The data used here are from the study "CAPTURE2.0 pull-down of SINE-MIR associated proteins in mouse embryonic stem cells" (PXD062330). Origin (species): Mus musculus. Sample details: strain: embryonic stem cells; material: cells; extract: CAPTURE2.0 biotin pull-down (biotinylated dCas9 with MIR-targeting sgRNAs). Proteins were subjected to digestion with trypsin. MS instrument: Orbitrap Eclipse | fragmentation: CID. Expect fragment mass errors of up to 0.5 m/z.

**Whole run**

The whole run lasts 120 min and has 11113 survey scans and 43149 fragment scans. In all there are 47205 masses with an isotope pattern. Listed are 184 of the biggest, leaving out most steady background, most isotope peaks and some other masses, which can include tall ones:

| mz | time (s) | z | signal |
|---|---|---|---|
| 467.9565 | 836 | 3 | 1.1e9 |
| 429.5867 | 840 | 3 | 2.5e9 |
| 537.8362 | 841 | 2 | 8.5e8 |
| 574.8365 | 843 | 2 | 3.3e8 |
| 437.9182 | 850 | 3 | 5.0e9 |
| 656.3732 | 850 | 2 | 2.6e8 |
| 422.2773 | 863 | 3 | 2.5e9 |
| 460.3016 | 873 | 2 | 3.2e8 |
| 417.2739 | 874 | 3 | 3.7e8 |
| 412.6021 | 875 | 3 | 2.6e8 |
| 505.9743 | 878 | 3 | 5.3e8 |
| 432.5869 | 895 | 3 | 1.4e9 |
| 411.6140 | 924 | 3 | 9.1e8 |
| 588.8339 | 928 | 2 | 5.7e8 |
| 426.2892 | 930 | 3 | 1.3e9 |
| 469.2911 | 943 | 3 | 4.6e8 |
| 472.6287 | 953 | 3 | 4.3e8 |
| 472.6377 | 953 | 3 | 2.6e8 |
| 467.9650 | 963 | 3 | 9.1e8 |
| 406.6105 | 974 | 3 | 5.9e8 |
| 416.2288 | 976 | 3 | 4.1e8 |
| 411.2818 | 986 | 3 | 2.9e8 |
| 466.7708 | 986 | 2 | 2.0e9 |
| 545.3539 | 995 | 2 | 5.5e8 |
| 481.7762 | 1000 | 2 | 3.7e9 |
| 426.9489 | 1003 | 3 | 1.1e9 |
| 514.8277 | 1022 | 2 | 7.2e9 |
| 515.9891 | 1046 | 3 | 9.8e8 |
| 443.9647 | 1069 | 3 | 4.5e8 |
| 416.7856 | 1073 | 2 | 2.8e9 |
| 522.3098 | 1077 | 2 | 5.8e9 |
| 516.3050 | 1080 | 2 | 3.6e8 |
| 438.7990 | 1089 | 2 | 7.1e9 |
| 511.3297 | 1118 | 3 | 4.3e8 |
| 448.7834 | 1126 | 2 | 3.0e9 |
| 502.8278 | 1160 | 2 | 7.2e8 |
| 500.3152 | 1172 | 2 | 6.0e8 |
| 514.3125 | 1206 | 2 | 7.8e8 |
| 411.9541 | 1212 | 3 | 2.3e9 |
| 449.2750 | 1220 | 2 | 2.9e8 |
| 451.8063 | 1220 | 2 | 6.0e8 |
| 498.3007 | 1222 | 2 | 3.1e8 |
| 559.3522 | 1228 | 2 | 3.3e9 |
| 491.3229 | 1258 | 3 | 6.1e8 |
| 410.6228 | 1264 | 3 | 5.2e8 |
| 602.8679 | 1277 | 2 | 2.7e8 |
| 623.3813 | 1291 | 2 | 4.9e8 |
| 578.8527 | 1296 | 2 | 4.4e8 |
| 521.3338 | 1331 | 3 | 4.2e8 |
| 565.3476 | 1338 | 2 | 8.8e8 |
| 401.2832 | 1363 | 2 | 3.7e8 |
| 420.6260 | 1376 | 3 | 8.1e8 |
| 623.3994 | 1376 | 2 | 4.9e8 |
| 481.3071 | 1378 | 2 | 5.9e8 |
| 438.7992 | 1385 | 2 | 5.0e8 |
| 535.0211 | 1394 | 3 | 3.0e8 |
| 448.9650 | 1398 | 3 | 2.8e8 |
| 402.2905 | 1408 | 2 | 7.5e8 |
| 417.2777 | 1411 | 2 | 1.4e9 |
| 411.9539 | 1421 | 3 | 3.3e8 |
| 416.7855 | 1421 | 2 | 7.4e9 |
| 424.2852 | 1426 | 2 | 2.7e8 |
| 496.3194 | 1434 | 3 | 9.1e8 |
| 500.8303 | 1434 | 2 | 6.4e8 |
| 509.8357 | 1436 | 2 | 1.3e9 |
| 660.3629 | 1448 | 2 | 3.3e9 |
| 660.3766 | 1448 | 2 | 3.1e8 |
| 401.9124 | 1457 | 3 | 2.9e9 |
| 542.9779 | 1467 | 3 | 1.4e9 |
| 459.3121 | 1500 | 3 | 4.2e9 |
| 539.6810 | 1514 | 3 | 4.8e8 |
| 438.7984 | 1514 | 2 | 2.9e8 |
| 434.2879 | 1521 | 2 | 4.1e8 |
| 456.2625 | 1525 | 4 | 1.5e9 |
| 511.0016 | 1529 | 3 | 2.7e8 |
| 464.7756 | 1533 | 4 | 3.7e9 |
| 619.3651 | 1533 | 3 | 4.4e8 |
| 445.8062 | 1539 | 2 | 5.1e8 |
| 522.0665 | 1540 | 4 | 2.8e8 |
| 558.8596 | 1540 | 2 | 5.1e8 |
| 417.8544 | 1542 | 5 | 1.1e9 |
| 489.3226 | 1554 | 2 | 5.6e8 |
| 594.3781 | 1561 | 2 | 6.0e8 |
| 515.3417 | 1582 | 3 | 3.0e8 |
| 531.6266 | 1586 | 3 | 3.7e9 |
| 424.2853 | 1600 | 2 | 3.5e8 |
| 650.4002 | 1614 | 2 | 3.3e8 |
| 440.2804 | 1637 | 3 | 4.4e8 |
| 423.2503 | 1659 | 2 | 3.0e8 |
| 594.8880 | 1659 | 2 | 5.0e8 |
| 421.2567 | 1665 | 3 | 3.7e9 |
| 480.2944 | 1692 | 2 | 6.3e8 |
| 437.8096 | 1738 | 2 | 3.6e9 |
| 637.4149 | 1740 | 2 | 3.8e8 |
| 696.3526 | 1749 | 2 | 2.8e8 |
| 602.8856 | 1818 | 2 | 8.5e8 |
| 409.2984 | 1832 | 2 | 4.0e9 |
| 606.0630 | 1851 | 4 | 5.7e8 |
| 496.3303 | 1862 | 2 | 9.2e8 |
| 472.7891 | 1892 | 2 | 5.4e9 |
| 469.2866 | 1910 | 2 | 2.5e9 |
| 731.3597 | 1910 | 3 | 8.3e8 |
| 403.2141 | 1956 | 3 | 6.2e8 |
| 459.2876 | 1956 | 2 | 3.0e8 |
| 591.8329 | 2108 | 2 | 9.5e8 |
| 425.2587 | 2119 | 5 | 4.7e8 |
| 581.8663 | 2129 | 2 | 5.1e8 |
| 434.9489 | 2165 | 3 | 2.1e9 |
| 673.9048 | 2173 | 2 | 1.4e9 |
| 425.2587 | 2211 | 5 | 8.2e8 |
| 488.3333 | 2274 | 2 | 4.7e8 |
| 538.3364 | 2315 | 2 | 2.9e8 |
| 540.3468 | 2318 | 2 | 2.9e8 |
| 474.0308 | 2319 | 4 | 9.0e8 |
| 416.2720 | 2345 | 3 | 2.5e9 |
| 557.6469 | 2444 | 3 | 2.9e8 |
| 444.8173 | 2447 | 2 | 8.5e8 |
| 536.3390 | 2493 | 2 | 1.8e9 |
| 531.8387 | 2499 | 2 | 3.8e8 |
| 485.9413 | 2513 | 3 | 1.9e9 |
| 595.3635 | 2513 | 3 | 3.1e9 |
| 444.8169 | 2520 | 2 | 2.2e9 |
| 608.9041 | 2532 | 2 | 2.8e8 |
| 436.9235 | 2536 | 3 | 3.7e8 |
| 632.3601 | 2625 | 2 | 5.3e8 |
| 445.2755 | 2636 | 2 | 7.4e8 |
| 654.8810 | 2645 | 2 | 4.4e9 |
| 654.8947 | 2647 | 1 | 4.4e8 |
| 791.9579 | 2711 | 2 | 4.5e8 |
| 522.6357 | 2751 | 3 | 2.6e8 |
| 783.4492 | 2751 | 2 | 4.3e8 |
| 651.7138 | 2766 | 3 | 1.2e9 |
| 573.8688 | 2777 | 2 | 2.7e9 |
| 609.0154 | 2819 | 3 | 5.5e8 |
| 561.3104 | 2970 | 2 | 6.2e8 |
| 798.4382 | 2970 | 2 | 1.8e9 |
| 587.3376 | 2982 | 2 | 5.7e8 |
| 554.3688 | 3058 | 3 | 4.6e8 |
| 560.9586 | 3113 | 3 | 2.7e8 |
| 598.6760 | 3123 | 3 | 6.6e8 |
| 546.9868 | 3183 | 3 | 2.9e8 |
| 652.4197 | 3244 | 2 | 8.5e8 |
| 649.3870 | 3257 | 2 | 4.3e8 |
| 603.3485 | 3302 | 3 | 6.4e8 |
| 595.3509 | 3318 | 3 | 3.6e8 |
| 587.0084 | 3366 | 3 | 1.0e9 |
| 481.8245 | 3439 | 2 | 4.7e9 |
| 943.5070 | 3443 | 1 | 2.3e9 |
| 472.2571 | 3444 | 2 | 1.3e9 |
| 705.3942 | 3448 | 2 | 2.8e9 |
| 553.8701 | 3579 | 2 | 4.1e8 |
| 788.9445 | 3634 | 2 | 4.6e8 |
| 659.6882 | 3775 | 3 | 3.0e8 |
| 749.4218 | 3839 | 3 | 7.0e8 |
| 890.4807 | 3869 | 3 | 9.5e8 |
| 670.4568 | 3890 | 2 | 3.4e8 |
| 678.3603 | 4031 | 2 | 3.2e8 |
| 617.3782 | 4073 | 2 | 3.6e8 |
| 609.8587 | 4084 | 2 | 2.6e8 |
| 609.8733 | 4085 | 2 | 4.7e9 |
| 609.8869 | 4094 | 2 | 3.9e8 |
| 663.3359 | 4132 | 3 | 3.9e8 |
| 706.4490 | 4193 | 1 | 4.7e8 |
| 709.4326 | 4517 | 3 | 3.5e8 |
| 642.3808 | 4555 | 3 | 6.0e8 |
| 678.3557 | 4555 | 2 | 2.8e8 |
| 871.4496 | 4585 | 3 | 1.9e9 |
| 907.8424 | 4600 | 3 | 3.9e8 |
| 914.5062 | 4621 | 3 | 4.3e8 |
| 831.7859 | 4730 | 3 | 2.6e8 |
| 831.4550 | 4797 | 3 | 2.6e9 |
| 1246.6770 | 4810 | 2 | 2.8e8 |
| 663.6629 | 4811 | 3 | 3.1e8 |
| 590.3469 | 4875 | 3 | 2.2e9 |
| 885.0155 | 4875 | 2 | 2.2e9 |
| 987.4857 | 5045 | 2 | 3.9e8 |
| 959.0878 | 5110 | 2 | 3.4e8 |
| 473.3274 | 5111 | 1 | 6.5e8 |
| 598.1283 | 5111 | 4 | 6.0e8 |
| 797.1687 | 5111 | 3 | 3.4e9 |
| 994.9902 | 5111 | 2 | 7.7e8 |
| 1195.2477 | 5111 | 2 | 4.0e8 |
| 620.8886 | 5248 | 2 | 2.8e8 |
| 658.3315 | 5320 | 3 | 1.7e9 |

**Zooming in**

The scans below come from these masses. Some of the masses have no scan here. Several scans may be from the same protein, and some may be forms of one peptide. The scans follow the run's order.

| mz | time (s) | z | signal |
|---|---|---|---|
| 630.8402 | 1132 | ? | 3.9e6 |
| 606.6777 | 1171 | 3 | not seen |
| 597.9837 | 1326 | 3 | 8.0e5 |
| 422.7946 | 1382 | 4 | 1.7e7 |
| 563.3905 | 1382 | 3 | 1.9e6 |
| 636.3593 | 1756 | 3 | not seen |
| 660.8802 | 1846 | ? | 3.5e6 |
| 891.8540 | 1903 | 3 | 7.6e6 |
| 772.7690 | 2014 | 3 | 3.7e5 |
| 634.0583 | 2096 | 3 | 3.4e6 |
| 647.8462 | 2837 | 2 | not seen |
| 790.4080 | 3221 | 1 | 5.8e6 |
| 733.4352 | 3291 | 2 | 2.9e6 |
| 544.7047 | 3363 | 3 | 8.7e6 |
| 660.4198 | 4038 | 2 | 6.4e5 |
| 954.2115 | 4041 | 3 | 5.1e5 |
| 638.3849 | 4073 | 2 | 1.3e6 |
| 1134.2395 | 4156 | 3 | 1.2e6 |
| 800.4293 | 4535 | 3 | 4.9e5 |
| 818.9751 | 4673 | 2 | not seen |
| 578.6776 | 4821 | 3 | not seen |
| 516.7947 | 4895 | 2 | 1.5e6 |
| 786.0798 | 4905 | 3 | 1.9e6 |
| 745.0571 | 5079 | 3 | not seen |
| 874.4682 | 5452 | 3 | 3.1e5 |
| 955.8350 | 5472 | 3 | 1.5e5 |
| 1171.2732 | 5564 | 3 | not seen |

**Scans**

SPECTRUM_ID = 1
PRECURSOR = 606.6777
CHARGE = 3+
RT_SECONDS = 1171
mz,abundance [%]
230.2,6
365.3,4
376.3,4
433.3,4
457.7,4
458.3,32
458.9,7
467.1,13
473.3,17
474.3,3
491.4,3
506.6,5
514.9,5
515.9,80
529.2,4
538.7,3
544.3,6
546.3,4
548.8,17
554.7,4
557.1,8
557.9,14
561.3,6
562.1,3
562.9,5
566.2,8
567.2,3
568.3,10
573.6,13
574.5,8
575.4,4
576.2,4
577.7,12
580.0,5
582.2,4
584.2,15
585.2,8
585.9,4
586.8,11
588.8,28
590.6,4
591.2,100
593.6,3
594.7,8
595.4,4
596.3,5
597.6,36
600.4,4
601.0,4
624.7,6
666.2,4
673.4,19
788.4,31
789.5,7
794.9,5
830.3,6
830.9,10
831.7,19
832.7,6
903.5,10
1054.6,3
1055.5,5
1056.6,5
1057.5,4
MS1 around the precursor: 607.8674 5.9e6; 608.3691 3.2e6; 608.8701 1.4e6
Assignments: 376.3 y1+ +K[+229.1629] | 473.3 y2+ +P | 788.4 y5+ +GEE | 903.5 y6+ +D | 458.3 b5++ | 515.9 b6++ +D | 544.3 b7++ +G | 673.4 b9++ +EE | 474.3 y2+ M+1 | 789.5 y5+ M+1
Top hit: [+229.1629]-K[+229.1629]AAADDGEEPK[+229.1629]
Certainty: confident, 99%
Protein: DNA repair nuclease/redox regulator APEX1 (Apex1, P28352)

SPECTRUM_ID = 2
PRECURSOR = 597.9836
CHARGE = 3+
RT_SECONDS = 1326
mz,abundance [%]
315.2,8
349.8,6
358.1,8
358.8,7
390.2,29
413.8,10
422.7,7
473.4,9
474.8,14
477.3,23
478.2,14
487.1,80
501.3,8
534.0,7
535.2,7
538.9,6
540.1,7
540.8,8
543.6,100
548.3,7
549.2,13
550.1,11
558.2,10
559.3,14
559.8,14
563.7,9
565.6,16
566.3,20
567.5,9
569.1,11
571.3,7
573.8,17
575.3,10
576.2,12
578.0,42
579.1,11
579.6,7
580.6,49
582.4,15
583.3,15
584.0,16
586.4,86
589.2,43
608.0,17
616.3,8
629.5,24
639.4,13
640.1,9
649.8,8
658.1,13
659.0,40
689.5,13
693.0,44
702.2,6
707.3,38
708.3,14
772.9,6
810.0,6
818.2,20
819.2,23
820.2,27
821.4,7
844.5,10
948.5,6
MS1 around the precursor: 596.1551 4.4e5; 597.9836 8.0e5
Assignments: 390.2 y3+ +SQR | 477.3 y4+ +S | 578.0 y5+ +T | 707.3 y6+ +E | 820.2 y7+ +L | 948.5 y8+ +Q | 474.8 y8++ | 538.9 y9++ +Q | 582.4 y10++ +S | 501.3 b3+ +[+229.1629]-TVA | 629.5 b4+ +Q | 844.5 b6+ +SQ | 487.1 b7++ +Q | 543.6 b8++ +L | 608.0 b9++ +E | 693.0 b11-H2O++ | 473.4 a3+ | 579.1 y5+ M+1 | 708.3 y6+ M+1 | 821.4 y7+ M+1
Top hit: [+229.1629]-TVAQSQQLETSSQR
Certainty: confident, 99%
Protein: Replication factor C subunit 3 (Rfc3, Q8R323)

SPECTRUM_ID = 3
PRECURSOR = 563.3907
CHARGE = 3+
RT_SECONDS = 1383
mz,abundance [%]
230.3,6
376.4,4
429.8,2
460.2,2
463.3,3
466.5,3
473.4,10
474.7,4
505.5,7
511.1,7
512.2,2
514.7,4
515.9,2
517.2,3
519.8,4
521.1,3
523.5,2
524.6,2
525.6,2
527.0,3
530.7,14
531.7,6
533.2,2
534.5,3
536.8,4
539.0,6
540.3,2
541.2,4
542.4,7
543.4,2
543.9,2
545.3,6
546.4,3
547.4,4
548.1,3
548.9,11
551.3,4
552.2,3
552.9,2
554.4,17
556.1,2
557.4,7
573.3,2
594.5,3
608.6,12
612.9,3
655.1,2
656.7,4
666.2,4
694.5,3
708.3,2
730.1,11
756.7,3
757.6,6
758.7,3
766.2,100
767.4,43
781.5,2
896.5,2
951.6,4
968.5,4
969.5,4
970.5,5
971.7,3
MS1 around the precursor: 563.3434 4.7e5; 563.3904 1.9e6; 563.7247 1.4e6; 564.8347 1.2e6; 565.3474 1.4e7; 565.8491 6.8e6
Assignments: 376.4 y1+ +K[+229.1629] | 473.4 y2+ +P | 466.5 y4++ +TK[+229.1629] | 694.5 y6++ +K[+229.1629]V | 757.6 b3+ +[+229.1629]-AK[+229.1629]V | 429.8 b4++ +T | 608.6 b5++ +K[+229.1629] | 758.7 b3+ M+1
Top hit: [+229.1629]-AK[+229.1629]VTK[+229.1629]PK[+229.1629]
Certainty: probable, 90%
Protein: Histone H1.2 (H1-2, P15864) (or a close relative)

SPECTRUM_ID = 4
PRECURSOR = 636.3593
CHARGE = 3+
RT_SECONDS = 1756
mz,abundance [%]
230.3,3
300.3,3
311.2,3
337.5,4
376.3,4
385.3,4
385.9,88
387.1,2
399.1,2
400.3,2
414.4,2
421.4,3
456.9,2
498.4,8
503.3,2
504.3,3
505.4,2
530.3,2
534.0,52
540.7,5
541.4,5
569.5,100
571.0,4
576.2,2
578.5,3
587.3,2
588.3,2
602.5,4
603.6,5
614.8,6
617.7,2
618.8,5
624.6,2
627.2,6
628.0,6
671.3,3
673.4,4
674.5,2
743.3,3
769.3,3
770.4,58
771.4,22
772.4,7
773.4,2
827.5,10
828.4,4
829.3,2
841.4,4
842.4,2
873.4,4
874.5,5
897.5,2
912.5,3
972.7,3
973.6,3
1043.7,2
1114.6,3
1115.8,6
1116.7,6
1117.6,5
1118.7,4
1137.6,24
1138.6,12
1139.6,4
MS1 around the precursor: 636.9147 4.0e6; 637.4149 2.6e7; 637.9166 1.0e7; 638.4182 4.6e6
Assignments: 376.3 y1+ +K[+229.1629] | 673.4 y4+ +PAE | 770.4 y5+ +P | 385.9 y5++ | 841.4 y6+ +A | 912.5 y7+ +A | 588.3 b4+ | 827.5 b7+ +PAA | 498.4 b9++ +PA | 534.0 b10++ +A | 1137.6 b11+ +A | 569.5 b11++ | 674.5 y4+ M+1 | 771.4 y5+ M+1 | 828.4 b7+ M+1 | 842.4 y6+ M+1 | 1138.6 b11+ M+1
Top hit: [+229.1629]-SEAAPAAPAAAPPAEK[+229.1629]
Certainty: confident, 99%
Protein: Histone H1.2 (H1-2, P15864)

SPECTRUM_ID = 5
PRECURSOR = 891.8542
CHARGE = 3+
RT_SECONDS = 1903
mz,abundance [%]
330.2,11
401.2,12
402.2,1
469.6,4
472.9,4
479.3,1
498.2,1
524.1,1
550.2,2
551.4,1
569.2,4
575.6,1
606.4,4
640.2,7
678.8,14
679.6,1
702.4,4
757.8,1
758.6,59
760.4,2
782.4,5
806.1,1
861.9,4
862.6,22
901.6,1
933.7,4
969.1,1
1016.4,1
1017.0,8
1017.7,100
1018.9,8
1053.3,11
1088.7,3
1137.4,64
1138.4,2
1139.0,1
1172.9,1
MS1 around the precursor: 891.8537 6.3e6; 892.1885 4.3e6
Assignments: 862.6 y10++ | 933.7 y12++ +AA | 1017.7 y14++ +PA | 678.8 y14+++ | 1053.3 y15++ +A | 702.4 y15+++ | 1088.7 y16++ +A | 1137.4 y17++ +P | 758.6 y17+++ | 782.4 y18+++ +A | 330.2 b3+ +[+42.0106]-SEA | 401.2 b4+ +A | 569.2 b6+ +PA | 640.2 b7+ +A | 402.2 b4+ M+1
Top hit: [+42.0106]-SEAAPAAPAAAPPAEK[+229.1629]APAK[+229.1629]K[+229.1629]
Certainty: probable, 90%
Protein: Histone H1.2 (H1-2, P15864)

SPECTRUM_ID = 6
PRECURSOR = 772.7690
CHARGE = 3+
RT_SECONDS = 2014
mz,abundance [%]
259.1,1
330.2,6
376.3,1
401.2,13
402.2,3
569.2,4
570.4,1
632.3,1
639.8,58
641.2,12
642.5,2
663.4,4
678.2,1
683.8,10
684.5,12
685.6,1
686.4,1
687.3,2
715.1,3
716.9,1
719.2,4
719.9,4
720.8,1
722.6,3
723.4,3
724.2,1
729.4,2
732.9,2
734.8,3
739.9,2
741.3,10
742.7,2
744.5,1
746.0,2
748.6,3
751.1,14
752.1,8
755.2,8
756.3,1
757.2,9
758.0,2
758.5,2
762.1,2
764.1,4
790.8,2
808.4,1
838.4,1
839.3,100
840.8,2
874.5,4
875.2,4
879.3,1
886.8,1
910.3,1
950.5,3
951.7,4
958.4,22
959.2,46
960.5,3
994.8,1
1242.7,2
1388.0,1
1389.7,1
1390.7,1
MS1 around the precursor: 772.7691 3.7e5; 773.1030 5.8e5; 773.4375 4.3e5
Relative to scan 5, the neutral mass is about 357.26 Da lighter. Recurring here: that scan's b3+, b4+ and b6+. Shifted by that mass, divided by the ion's charge: that scan's y10++ to 683.8 (y9++ here), y12++ to 755.2 (y11++ here), y14++ to 839.3 (y13++ here), y15++ to 874.5 (y14++ here), y17++ to 958.4 (y16++ here).
Assignments: 683.8 y9++ | 755.2 y11++ +AA | 790.8 y12++ +A | 839.3 y13++ +P | 874.5 y14++ +A | 958.4 y16++ +PA | 639.8 y16+++ | 330.2 b3+ +[+42.0106]-SEA | 401.2 b4+ +A | 569.2 b6+ +PA | 950.5 b11+ | 746.0 y11-H2O++ | 402.2 b4+ M+1
Top hit: [+42.0106]-SEAAPAAPAAAPPAEK[+229.1629]APAK[+229.1629]
Certainty: confident, 99%
Protein: Histone H1.2 (H1-2, P15864)

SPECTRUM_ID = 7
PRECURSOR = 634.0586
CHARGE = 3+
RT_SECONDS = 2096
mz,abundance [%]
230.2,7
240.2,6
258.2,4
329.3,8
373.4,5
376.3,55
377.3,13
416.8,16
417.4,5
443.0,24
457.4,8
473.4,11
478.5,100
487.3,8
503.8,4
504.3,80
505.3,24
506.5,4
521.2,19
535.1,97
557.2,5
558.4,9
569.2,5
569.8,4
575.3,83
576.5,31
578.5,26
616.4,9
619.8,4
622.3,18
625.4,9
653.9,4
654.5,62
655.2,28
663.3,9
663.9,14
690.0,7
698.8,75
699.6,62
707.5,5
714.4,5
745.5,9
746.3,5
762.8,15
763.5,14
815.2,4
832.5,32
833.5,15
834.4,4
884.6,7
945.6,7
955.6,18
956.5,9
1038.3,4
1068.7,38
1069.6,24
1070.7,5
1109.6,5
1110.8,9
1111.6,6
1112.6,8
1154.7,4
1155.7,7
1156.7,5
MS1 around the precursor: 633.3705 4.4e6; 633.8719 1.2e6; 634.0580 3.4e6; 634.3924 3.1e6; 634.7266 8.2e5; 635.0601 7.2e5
Assignments: 376.3 y1+ +K[+229.1629] | 745.5 y4+ +TMH | 373.4 y4++ | 832.5 y5+ +S | 416.8 y5++ | 945.6 y6+ +I | 473.4 y6++ | 557.2 y8++ +PA | 884.6 b4+ | 443.0 b4++ | 955.6 b5+ +A | 478.5 b5++ | 1068.7 b6+ +I | 535.1 b6++ | 1155.7 b7+ +S | 578.5 b7++ | 762.8 b10++ +TMH | 377.3 y1+ M+1 | 746.3 y4+ M+1 | 833.5 y5+ M+1 | 956.5 b5+ M+1 | 1069.6 b6+ M+1 | 1156.7 b7+ M+1
Top hit: [+229.1629]-K[+229.1629]SLPAISTMHK[+229.1629]
Certainty: unlikely, 15%
Runners-up: [+229.1629]-K[+229.1629]SLPASITMHK[+229.1629], unlikely, 10%
The peaks leave doubt about the order of one residue pair.

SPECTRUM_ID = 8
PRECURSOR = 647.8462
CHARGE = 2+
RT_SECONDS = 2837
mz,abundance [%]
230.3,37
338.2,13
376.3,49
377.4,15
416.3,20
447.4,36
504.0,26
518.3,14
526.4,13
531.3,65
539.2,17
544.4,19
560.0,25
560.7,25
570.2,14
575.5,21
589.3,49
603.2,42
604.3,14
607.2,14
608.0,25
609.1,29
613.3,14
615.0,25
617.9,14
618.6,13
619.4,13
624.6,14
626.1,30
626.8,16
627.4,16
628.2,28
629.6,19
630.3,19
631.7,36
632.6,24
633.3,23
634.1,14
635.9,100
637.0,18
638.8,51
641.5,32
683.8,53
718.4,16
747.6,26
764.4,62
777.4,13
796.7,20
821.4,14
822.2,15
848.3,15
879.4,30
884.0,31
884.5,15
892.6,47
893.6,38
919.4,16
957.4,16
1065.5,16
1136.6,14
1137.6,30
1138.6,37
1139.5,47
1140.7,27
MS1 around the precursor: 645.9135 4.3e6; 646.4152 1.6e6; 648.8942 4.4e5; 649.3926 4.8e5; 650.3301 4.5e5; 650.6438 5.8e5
Assignments: 376.3 y1+ +K[+229.1629] | 447.4 y2+ +A | 518.3 y3+ +A | 764.4 y5+ +DM | 879.4 y6+ +D | 416.3 b1+ +[+229.1629]-W | 531.3 b2+ +D | 777.4 b4+ +DM | 848.3 b5+ +A | 919.4 b6+ +A | 638.8 precursor-H2O++ | 377.4 y1+ M+1
Top hit: [+229.1629]-WDDMAAK[+229.1629]
Certainty: probable, 90%
Protein: Bromodomain PHD finger transcription factor (Bptf, A2A654)

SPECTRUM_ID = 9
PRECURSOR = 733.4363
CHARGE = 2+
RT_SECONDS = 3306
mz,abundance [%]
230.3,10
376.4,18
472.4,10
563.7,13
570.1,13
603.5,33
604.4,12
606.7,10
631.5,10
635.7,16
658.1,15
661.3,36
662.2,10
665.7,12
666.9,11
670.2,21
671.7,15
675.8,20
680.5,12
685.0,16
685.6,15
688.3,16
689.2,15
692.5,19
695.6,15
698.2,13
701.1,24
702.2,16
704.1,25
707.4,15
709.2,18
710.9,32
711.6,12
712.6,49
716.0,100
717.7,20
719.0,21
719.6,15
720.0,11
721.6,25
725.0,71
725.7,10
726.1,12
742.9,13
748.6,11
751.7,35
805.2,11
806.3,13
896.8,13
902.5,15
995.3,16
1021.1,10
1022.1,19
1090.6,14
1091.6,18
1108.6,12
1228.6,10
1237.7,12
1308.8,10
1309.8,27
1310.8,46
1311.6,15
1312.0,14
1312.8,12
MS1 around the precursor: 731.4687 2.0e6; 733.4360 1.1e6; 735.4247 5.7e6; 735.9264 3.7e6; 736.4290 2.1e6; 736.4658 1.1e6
Assignments: 376.4 y1+ +K[+229.1629] | 661.3 y4+ +GVE | 472.4 b2+ +[+229.1629]-EL | 692.5 b4+ +YG | 1090.6 b8+ | 662.2 y4+ M+1
Top hit: [+229.1629]-ELYGIGVEK[+229.1629]
Certainty: probable, 90%
Protein: Replication factor C subunit 3 (Rfc3, Q8R323)

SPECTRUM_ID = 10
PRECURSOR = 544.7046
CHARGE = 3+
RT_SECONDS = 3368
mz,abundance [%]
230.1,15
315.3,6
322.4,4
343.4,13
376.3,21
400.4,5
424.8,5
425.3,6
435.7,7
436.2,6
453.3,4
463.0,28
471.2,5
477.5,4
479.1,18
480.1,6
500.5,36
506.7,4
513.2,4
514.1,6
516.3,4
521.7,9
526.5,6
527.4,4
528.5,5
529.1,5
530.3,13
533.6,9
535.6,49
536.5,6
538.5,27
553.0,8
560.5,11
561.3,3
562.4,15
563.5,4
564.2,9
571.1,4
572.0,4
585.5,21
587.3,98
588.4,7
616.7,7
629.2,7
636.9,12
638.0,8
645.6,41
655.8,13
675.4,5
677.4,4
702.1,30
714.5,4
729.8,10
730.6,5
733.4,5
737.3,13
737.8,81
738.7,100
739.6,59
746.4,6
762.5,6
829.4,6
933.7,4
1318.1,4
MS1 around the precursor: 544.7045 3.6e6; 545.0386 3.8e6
Assignments: 376.3 y1+ +K[+229.1629] | 562.4 y3+ +VS | 675.4 y4+ +L | 762.5 y5+ +S | 560.5 y6++ +K[+229.1629] | 645.6 y8++ +GL | 343.4 b1+ +[+229.1629]-L | 400.4 b2+ +G | 513.2 b3+ +L | 479.1 b5++ +K[+229.1629]S | 535.6 b6++ +L | 585.5 b7++ +V | 629.2 b8++ +S | 315.3 a1+ | 563.5 y3+ M+1
Top hit: [+229.1629]-LGLK[+229.1629]SLVSK[+229.1629]
Certainty: confident, 99%
Protein: Histone H1.2 (H1-2, P15864) (or a close relative)

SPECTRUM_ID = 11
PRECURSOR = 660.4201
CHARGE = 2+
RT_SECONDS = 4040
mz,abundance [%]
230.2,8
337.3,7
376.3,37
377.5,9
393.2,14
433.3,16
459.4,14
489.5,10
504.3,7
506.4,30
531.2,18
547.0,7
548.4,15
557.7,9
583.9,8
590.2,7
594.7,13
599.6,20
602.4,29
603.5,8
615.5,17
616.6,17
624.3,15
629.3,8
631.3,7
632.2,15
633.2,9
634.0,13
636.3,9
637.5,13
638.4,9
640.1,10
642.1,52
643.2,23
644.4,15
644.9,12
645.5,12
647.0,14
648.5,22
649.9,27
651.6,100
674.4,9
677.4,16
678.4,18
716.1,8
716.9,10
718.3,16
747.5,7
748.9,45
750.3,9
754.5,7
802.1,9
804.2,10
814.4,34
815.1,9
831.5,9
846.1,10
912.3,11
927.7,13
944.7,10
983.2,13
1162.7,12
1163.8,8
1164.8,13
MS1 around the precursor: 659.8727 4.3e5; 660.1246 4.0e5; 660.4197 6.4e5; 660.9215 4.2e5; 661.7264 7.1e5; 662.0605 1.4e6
Assignments: 376.3 y1+ +K[+229.1629] | 489.5 y2+ +I | 602.4 y3+ +I | 814.4 y5+ +PD | 927.7 y6+ +L | 393.2 b1+ +[+229.1629]-Y | 506.4 b2+ +L | 718.3 b4+ +PD | 831.5 b5+ +I | 944.7 b6+ +I | 651.6 precursor-H2O++ | 377.5 y1+ M+1
Top hit: [+229.1629]-YLPDIIK[+229.1629]
Certainty: probable, 85%
Protein: Protein phosphatase 1G (Ppm1g, Q61074)

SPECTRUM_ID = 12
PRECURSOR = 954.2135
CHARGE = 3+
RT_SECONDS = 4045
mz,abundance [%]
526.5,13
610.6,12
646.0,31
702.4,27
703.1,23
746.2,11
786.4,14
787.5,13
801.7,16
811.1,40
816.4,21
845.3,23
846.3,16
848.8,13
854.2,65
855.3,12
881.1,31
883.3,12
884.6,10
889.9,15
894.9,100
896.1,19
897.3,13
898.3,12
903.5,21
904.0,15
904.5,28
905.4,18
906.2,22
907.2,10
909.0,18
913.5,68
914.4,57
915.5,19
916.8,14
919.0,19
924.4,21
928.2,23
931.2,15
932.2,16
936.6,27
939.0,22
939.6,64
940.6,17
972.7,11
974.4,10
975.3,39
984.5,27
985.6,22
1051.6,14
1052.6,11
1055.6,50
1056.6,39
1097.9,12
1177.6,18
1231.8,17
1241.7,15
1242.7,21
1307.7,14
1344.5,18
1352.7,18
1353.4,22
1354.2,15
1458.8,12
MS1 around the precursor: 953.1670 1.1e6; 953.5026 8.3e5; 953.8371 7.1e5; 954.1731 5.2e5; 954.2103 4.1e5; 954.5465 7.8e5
Assignments: 816.4 y8+ | 913.5 y9+ +P | 984.5 y10+ +A | 1055.6 y11+ +A | 786.4 b3+ +[+229.1629]-QAK[+229.1629] | 883.3 b4+ +P | 1051.6 b6+ +PA | 526.5 b6++ | 610.6 b8++ +PA | 646.0 b9++ +A | 702.4 b10++ +I | 746.2 b11++ +S | 854.2 b13++ +ES | 903.5 b14++ +V | 939.0 b15++ +A | 974.4 b16++ +A | 1241.7 y13+ or b22-H2O++ | 1052.6 b6+ M+1 | 1056.6 y11+ M+1
Top hit: [+229.1629]-QAK[+229.1629]PPAPAAISESVAAPAALLSADR
Certainty: confident, 99%
Protein: Anillin (Anln, Q8K298)

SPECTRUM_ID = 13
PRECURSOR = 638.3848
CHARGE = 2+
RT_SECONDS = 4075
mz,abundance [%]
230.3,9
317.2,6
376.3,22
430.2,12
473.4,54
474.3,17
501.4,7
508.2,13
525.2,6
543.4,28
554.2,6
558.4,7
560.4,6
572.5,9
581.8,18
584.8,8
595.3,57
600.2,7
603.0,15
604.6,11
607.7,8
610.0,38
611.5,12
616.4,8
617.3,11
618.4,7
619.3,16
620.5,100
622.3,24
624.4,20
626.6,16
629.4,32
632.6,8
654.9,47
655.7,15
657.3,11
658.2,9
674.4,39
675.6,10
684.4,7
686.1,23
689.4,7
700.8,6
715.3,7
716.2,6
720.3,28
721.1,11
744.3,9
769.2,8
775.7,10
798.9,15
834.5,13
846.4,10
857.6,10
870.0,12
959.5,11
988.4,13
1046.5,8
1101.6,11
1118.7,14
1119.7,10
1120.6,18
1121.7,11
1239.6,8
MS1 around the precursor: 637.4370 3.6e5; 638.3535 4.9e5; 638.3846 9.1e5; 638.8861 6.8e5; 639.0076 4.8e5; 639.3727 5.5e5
Assignments: 619.3 y5+ | 846.4 y8+ +AGV | 959.5 y9+ +L | 317.2 b1+ +[+229.1629]-S | 430.2 b2+ +L | 501.4 b3+ +A | 558.4 b4+ +G | 657.3 b5+ +V | 744.3 b6+ +S | 857.6 b7+ +L | 988.4 b8+ +M | 1101.6 b9+ +L | 473.4 a3+ | 629.4 precursor-H2O++
Top hit: [+229.1629]-SLAGVSLMLR
Certainty: confident, 99%
Protein: Bromodomain PHD finger transcription factor (Bptf, A2A654)

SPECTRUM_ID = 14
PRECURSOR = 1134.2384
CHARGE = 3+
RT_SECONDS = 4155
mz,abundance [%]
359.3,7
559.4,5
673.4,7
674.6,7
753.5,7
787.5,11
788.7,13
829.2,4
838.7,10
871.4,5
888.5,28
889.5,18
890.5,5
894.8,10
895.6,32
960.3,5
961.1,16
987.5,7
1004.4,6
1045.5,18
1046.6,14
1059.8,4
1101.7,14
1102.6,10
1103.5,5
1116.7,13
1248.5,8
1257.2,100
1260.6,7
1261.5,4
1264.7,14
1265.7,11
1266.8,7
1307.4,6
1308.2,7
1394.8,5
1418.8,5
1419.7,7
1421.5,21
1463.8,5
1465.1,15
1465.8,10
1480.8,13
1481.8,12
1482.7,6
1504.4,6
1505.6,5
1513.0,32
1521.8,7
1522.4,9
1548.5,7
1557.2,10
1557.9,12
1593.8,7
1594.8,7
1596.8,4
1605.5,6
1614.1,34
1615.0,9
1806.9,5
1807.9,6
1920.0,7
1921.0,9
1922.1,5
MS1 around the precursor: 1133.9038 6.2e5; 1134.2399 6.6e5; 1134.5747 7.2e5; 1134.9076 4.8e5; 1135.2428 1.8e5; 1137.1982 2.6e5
Assignments: 359.3 y3+ +ALR | 559.4 y5+ +SI | 673.4 y6+ +N | 787.5 y7+ +N | 888.5 y8+ +T | 987.5 y9+ +V | 1101.7 y10+ +N | 1264.7 y11+ +Y | 1480.8 y13+ +SE | 1593.8 y14+ +L | 1807.9 y16+ +TL | 1045.5 b8+ | 1260.6 b10+ +TN | 1418.8 b12+ +SA | 1806.9 b16+ | 1920.0 b17+ +L | 1421.5 b25++ | 1465.1 b26++ +S | 1557.2 b28++ +IA | 871.4 y8-NH3+ | 1463.8 y13-NH3+ | 838.7 b15-H2O++ | 1059.8 b19-H2O++ | 889.5 y8+ M+1 | 1046.6 b8+ M+1 | 1102.6 y10+ M+1 | 1261.5 b10+ M+1 | 1265.7 y11+ M+1 | 1481.8 y13+ M+1 | 1594.8 y14+ M+1 | 1921.0 b17+ M+1
Top hit: [+229.1629]-QTAEESGITNSASSTLLSEYNVTNNSIALR at M+1
Certainty: possible, 40%
Runners-up: [+229.1629]-QTAEESGITNSASSTLLSEYN[+0.9840]VTNNSIALR, unlikely, 20%; [+229.1629]-QTAEESGITN[+0.9840]SASSTLLSEYNVTNNSIALR, unlikely, 15%
Protein: Cell division cycle 5-like protein (Cdc5l, Q6A068), if the peptide is right

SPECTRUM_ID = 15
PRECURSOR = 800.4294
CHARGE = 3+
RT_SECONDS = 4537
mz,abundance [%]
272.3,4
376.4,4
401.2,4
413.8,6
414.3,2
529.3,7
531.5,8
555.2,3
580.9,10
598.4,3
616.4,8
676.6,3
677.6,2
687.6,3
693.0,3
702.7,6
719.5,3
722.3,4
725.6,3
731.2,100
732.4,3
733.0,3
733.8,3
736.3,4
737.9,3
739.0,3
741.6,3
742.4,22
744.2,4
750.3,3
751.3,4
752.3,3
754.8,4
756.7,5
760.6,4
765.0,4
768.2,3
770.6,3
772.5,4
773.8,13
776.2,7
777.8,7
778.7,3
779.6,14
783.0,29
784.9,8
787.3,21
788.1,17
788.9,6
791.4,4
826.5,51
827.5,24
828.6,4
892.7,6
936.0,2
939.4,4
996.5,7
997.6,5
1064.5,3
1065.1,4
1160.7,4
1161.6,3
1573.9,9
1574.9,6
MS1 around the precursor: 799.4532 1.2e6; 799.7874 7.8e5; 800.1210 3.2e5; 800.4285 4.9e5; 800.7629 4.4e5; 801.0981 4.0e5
Assignments: 272.3 y2+ +PR | 401.2 y3+ +E | 616.4 y5+ +SQ | 826.5 y7+ +PL | 413.8 y7++ | 939.4 y8+ +L | 996.5 y9+ +G | 676.6 b4+ | 531.5 b7++ +QQE | 1160.7 b8+ +V | 580.9 b8++ | 731.2 b11++ +DQG | 1573.9 b12+ +L | 892.7 b14++ +PL | 1064.5 b17++ +SQE | 598.4 y5-H2O+ | 787.3 b12++ or b5-NH3+ | 827.5 y7+ M+1 | 997.6 y9+ M+1 | 1161.6 b8+ M+1 | 1574.9 b12+ M+1
Top hit: [+229.1629]-LSVFQQEVDQGLPLSQEPR
Certainty: confident, 99%
Protein: Centromere protein T (Cenpt, Q3TJM4)

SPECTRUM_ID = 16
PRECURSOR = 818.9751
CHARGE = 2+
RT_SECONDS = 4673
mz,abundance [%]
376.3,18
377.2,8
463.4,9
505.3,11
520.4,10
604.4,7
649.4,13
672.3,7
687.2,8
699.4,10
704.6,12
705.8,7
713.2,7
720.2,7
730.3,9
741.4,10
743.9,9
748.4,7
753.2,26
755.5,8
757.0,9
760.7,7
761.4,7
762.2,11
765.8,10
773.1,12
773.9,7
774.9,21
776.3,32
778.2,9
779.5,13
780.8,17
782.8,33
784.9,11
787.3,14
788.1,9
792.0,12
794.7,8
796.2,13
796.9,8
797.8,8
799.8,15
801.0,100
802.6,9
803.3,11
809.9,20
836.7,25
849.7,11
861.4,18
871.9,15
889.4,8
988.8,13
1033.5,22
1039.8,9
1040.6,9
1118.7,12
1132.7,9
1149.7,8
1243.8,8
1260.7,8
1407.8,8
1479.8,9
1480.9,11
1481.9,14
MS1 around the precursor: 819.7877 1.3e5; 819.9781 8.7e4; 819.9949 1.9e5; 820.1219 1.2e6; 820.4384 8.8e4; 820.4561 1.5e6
Assignments: 376.3 y1+ +K[+229.1629] | 463.4 y2+ +S | 649.4 y3+ +W | 748.4 y4+ +V | 861.4 y5+ +L | 1033.5 y7+ +GD | 1132.7 y8+ +V | 1260.7 y9+ +Q | 505.3 b2+ +[+229.1629]-FQ | 604.4 b3+ +V | 776.3 b5+ +GD | 889.4 b6+ +L | 730.3 y4-H2O+ | 809.9 precursor-H2O++
Top hit: [+229.1629]-FQVGDLVWSK[+229.1629]
Certainty: confident, 99%
Protein: Histone-lysine N-methyltransferase NSD3 (Nsd3, Q6P2L6)

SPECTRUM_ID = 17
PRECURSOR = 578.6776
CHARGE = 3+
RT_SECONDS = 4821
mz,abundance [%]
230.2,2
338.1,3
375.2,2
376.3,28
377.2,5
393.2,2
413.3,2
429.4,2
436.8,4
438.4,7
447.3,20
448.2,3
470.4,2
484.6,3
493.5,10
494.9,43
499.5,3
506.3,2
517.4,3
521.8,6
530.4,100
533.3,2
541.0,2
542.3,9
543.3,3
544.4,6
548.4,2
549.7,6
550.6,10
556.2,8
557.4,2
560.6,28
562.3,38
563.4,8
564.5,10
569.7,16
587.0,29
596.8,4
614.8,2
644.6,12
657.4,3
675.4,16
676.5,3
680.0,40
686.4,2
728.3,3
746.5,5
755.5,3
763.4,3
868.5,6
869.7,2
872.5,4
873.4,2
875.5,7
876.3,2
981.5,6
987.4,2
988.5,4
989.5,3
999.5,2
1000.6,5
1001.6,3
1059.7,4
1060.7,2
Assignments: 376.3 y1+ +K[+229.1629] | 447.3 y2+ +A | 562.3 y3+ +D | 675.4 y4+ +I | 746.5 y5+ +A | 596.8 y9++ | 542.3 b3+ +[+229.1629]-ALQ | 875.5 b6+ +DAF | 438.4 b6++ | 988.5 b7+ +L | 494.9 b7++ | 530.4 b8++ +A | 587.0 b9++ +I | 644.6 b10++ +D | 680.0 b11++ +A | 544.4 y3-H2O+ | 377.2 y1+ M+1 | 448.2 y2+ M+1 | 543.3 b3+ M+1 | 563.4 y3+ M+1 | 676.5 y4+ M+1 | 876.3 b6+ M+1 | 989.5 b7+ M+1
Top hit: [+229.1629]-ALQDAFLAIDAK[+229.1629]
Certainty: confident, 99%
Protein: Protein phosphatase 1G (Ppm1g, Q61074)

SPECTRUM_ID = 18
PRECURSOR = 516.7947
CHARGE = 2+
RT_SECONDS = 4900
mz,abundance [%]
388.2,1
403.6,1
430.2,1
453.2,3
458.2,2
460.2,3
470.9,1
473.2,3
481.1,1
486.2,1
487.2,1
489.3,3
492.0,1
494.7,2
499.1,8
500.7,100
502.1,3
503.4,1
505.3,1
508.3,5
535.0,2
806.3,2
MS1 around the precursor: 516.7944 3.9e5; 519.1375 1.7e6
Assignments: none
Top hit: unidentified

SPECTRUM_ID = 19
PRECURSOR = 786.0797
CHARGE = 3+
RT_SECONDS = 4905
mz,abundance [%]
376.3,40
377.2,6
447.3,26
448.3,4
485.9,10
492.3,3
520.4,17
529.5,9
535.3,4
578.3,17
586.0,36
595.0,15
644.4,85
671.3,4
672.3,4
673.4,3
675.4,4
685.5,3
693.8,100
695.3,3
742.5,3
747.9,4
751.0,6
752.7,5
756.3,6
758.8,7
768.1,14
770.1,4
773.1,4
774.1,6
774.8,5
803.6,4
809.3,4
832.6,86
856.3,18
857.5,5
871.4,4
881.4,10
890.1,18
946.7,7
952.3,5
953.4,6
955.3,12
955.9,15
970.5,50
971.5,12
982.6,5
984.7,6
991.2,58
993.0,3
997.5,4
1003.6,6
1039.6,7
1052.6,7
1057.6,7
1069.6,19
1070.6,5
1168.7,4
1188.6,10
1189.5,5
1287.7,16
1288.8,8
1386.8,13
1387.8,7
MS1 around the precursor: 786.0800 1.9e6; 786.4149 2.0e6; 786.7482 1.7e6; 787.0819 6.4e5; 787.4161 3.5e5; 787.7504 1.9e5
Assignments: 376.3 y1+ +K[+229.1629] | 447.3 y2+ +A | 578.3 y3+ +M | 970.5 y6+ +NYD | 1069.6 y7+ +V | 535.3 y7++ | 1168.7 y8+ +V | 756.3 b5+ | 871.4 b6+ +D | 1057.6 b8+ +VS | 529.5 b8++ | 1188.6 b9+ +M | 595.0 b9++ | 1287.7 b10+ +V | 644.4 b10++ | 751.0 b12++ +VN | 832.6 b13++ +Y | 890.1 b14++ +D | 955.9 b15++ +M | 991.2 b16++ +A | 675.4 y4-H2O+ | 1052.6 y7-NH3+ | 1039.6 b8-H2O+ | 520.4 b8-H2O++ | 586.0 b9-H2O++ | 485.9 y6++ or b7++ | 693.8 y10++ or b11++ | 1386.8 b11+ or y10+ | 377.2 y1+ M+1 | 448.3 y2+ M+1 | 971.5 y6+ M+1 | 1070.6 y7+ M+1 | 1189.5 b9+ M+1 | 1288.8 b10+ M+1
Top hit: [+229.1629]-GIDIQDVSMVVNYDMAK[+229.1629]
Certainty: confident, 99%
Protein: Probable ATP-dependent RNA helicase DDX23 (Ddx23, D3Z0M9)

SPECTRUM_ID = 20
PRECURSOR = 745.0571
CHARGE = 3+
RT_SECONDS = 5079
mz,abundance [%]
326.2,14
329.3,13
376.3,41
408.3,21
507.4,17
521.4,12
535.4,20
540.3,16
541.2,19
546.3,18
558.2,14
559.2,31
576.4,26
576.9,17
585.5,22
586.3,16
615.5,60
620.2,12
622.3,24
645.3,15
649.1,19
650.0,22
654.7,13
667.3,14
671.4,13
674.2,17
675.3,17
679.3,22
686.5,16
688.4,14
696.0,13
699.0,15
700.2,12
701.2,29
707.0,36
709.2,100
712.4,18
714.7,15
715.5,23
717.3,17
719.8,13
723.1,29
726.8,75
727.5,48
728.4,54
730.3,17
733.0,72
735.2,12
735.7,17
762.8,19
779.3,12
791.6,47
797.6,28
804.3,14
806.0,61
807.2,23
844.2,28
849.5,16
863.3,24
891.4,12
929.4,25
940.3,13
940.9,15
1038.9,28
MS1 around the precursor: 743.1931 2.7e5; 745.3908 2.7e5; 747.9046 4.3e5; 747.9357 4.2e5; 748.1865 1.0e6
Assignments: 535.4 y4+ | 622.3 y5+ +S | 541.2 y9++ | 719.8 y12++ +EDI | 329.3 b1+ +[+229.1629]-V | 806.0 b13++ | 849.5 b14++ +S | 408.3 b2-H2O+ | 576.4 b9++ or b4-H2O+
Top hit: [+229.1629]-VPAPSIEDIC[+57.0215]SVLSTVC[+57.0215]R at M+1
Certainty: possible, 55%
Runners-up: [+229.1629]-AEEEAAPSIFDEPLEK[+229.1629], unlikely, 15%
The evidence is split between these peptides.
Protein: Replication factor C subunit 3 (Rfc3, Q8R323), if the peptide is right

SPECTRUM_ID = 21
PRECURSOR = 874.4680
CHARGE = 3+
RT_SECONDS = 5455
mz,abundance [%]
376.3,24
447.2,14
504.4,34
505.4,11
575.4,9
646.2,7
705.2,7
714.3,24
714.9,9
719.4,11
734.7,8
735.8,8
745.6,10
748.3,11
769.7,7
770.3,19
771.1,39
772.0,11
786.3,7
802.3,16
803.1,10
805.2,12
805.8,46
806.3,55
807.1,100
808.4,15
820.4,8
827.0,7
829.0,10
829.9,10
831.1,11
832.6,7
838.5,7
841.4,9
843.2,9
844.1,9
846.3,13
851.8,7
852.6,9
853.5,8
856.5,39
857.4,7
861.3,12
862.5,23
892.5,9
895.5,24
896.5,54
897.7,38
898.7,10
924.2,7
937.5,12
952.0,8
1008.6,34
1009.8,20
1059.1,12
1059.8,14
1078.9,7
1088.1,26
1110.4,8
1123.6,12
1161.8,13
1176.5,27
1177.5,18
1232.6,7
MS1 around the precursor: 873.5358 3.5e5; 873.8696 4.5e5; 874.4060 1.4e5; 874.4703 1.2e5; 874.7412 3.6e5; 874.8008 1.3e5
Assignments: 376.3 y1+ +K[+229.1629] | 719.4 y4+ +DVE | 832.6 y5+ +L | 846.3 y13++ | 1232.6 b9+ | 831.1 b13++ | 895.5 b14++ +E | 952.0 b15++ +L | 1059.1 b17++ +DV | 1123.6 b18++ +E | 802.3 y12++ or b12++
Top hit: [+229.1629]-VINDIFSDVLEEGELDVEK[+229.1629]
Certainty: probable, 90%
Protein: Anillin (Anln, Q8K298)

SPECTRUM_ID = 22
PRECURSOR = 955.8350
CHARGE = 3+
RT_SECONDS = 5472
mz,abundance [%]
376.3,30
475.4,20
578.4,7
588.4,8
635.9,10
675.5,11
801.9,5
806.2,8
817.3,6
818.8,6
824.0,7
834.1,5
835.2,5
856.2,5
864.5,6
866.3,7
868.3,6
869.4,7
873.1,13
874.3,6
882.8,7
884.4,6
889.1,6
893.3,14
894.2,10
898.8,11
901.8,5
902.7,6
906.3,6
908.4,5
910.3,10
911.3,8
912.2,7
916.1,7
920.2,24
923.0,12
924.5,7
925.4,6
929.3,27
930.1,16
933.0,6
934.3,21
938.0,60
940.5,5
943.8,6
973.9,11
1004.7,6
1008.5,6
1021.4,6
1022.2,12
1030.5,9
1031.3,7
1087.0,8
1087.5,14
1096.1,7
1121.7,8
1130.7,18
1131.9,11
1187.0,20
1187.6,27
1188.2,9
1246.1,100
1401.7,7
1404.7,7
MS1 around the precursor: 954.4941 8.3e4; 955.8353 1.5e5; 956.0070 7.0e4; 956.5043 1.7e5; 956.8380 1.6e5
Assignments: 376.3 y1+ +K[+229.1629] | 475.4 y2+ +V | 675.5 y4+ +SL | 1008.5 y7+ +DSM | 1121.7 y8+ +I | 1401.7 b11+ | 873.1 b14++ +DDL | 929.3 b15++ +I | 1030.5 b17++ +DS | 1096.1 b18++ +M | 1246.1 b21++ +SLV | 916.1 y15-H2O++ | 1087.0 b18-H2O++ | 1187.0 b20-H2O++
Top hit: [+229.1629]-C[+57.0215]TPTEAQLSAIDDLIDSMSLVK[+229.1629]
Certainty: confident, 99%
Protein: X-ray repair cross-complementing protein 5 (Xrcc5, P27641)

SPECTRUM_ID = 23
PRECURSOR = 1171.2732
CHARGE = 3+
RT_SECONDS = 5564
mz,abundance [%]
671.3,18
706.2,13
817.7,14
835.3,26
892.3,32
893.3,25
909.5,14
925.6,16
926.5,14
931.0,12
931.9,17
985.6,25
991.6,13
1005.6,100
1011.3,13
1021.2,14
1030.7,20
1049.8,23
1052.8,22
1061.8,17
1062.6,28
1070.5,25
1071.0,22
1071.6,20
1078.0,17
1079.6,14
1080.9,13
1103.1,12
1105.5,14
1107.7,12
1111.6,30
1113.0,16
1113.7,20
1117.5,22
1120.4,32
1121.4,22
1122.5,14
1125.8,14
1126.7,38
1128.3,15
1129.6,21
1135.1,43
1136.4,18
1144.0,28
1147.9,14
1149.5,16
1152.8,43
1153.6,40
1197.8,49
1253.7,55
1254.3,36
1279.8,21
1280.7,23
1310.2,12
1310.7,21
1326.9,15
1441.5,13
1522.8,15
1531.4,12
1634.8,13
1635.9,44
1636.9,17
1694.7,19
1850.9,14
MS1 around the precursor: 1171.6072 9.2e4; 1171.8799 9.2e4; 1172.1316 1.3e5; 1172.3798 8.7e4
Assignments: 835.3 y6+ | 892.3 y7+ +G | 1005.6 y8+ +L | 909.5 y17++ | 1694.7 b13+ | 1850.9 b15+ +GV | 1011.3 b17++ +AV | 1253.7 b22++ | 1310.2 b23++ +L | 1120.4 b8-NH3+ | 1121.4 b8-NH3+ M+1
Top hit: [+229.1629]-VFEMADSQDPTMIGVAVDTVGILGSSVEGK[+229.1629] at M+1
Certainty: possible, 60%
Protein: 26S proteasome non-ATPase regulatory subunit 5 (Psmd5, Q8BJY1), if the peptide is right

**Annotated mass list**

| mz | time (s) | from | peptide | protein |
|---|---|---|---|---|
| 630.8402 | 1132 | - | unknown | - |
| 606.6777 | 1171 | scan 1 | [+229.1629]-K[+229.1629]AAADDGEEPK[+229.1629] | Apex1 |
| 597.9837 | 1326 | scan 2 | [+229.1629]-TVAQSQQLETSSQR | Rfc3 |
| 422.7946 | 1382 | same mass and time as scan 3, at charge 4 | [+229.1629]-AK[+229.1629]VTK[+229.1629]PK[+229.1629] | H1-2 (or a close relative) |
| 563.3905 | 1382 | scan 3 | [+229.1629]-AK[+229.1629]VTK[+229.1629]PK[+229.1629] | H1-2 (or a close relative) |
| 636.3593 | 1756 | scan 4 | [+229.1629]-SEAAPAAPAAAPPAEK[+229.1629] | H1-2 |
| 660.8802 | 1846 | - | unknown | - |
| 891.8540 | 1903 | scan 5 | [+42.0106]-SEAAPAAPAAAPPAEK[+229.1629]APAK[+229.1629]K[+229.1629] | H1-2 |
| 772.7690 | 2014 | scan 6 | [+42.0106]-SEAAPAAPAAAPPAEK[+229.1629]APAK[+229.1629] | H1-2 |
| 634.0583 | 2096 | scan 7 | [+229.1629]-K[+229.1629]SLPAISTMHK[+229.1629] (only a guess) | - |
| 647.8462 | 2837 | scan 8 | [+229.1629]-WDDMAAK[+229.1629] | Bptf |
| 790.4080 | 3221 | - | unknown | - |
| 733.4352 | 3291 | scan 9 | [+229.1629]-ELYGIGVEK[+229.1629] | Rfc3 |
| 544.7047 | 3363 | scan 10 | [+229.1629]-LGLK[+229.1629]SLVSK[+229.1629] | H1-2 (or a close relative) |
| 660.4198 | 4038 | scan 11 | [+229.1629]-YLPDIIK[+229.1629] | Ppm1g |
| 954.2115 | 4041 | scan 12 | [+229.1629]-QAK[+229.1629]PPAPAAISESVAAPAALLSADR | Anln |
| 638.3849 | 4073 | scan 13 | [+229.1629]-SLAGVSLMLR | Bptf |
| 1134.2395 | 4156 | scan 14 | [+229.1629]-QTAEESGITNSASSTLLSEYNVTNNSIALR at M+1 (only a guess) | Cdc5l, if the peptide is right |
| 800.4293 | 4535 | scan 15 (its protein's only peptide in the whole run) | [+229.1629]-LSVFQQEVDQGLPLSQEPR | Cenpt (rests on one peptide) |
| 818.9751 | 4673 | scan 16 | [+229.1629]-FQVGDLVWSK[+229.1629] | Nsd3 |
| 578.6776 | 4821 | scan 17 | [+229.1629]-ALQDAFLAIDAK[+229.1629] | Ppm1g |
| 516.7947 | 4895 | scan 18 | unknown | - |
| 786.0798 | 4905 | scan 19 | [+229.1629]-GIDIQDVSMVVNYDMAK[+229.1629] | Ddx23 |
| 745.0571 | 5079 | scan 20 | [+229.1629]-VPAPSIEDIC[+57.0215]SVLSTVC[+57.0215]R at M+1 (uncertain) | Rfc3, if the peptide is right |
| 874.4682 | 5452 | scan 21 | [+229.1629]-VINDIFSDVLEEGELDVEK[+229.1629] | Anln |
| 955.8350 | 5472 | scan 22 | [+229.1629]-C[+57.0215]TPTEAQLSAIDDLIDSMSLVK[+229.1629] | Xrcc5 |
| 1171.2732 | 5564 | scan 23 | [+229.1629]-VFEMADSQDPTMIGVAVDTVGILGSSVEGK[+229.1629] at M+1 (uncertain) | Psmd5, if the peptide is right |

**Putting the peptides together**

- Scans 2 and 9: 2 peptides of Replication factor C subunit 3 (Rfc3, Q8R323). These scans cover residues 58-66 and 114-127 of its 356 residues. Scan 20 may belong here too.
- Scans 3, 4, 5, 6 and 10: 5 peptides of Histone H1.2 (H1-2, P15864). These scans cover residues 2-22, 82-90 and 177-183 of its 212 residues. 2 of the peptides could also come from a close relative.
- Scans 8 and 13: 2 peptides of Bromodomain PHD finger transcription factor (Bptf, A2A654). These scans cover residues 1903-1912 and 1920-1926 of its 3036 residues.
- Scans 11 and 17: 2 peptides of Protein phosphatase 1G (Ppm1g, Q61074). These scans cover residues 74-80 and 93-104 of its 542 residues.
- Scans 12 and 21: 2 peptides of Anillin (Anln, Q8K298). These scans cover residues 103-127 and 559-577 of its 1121 residues.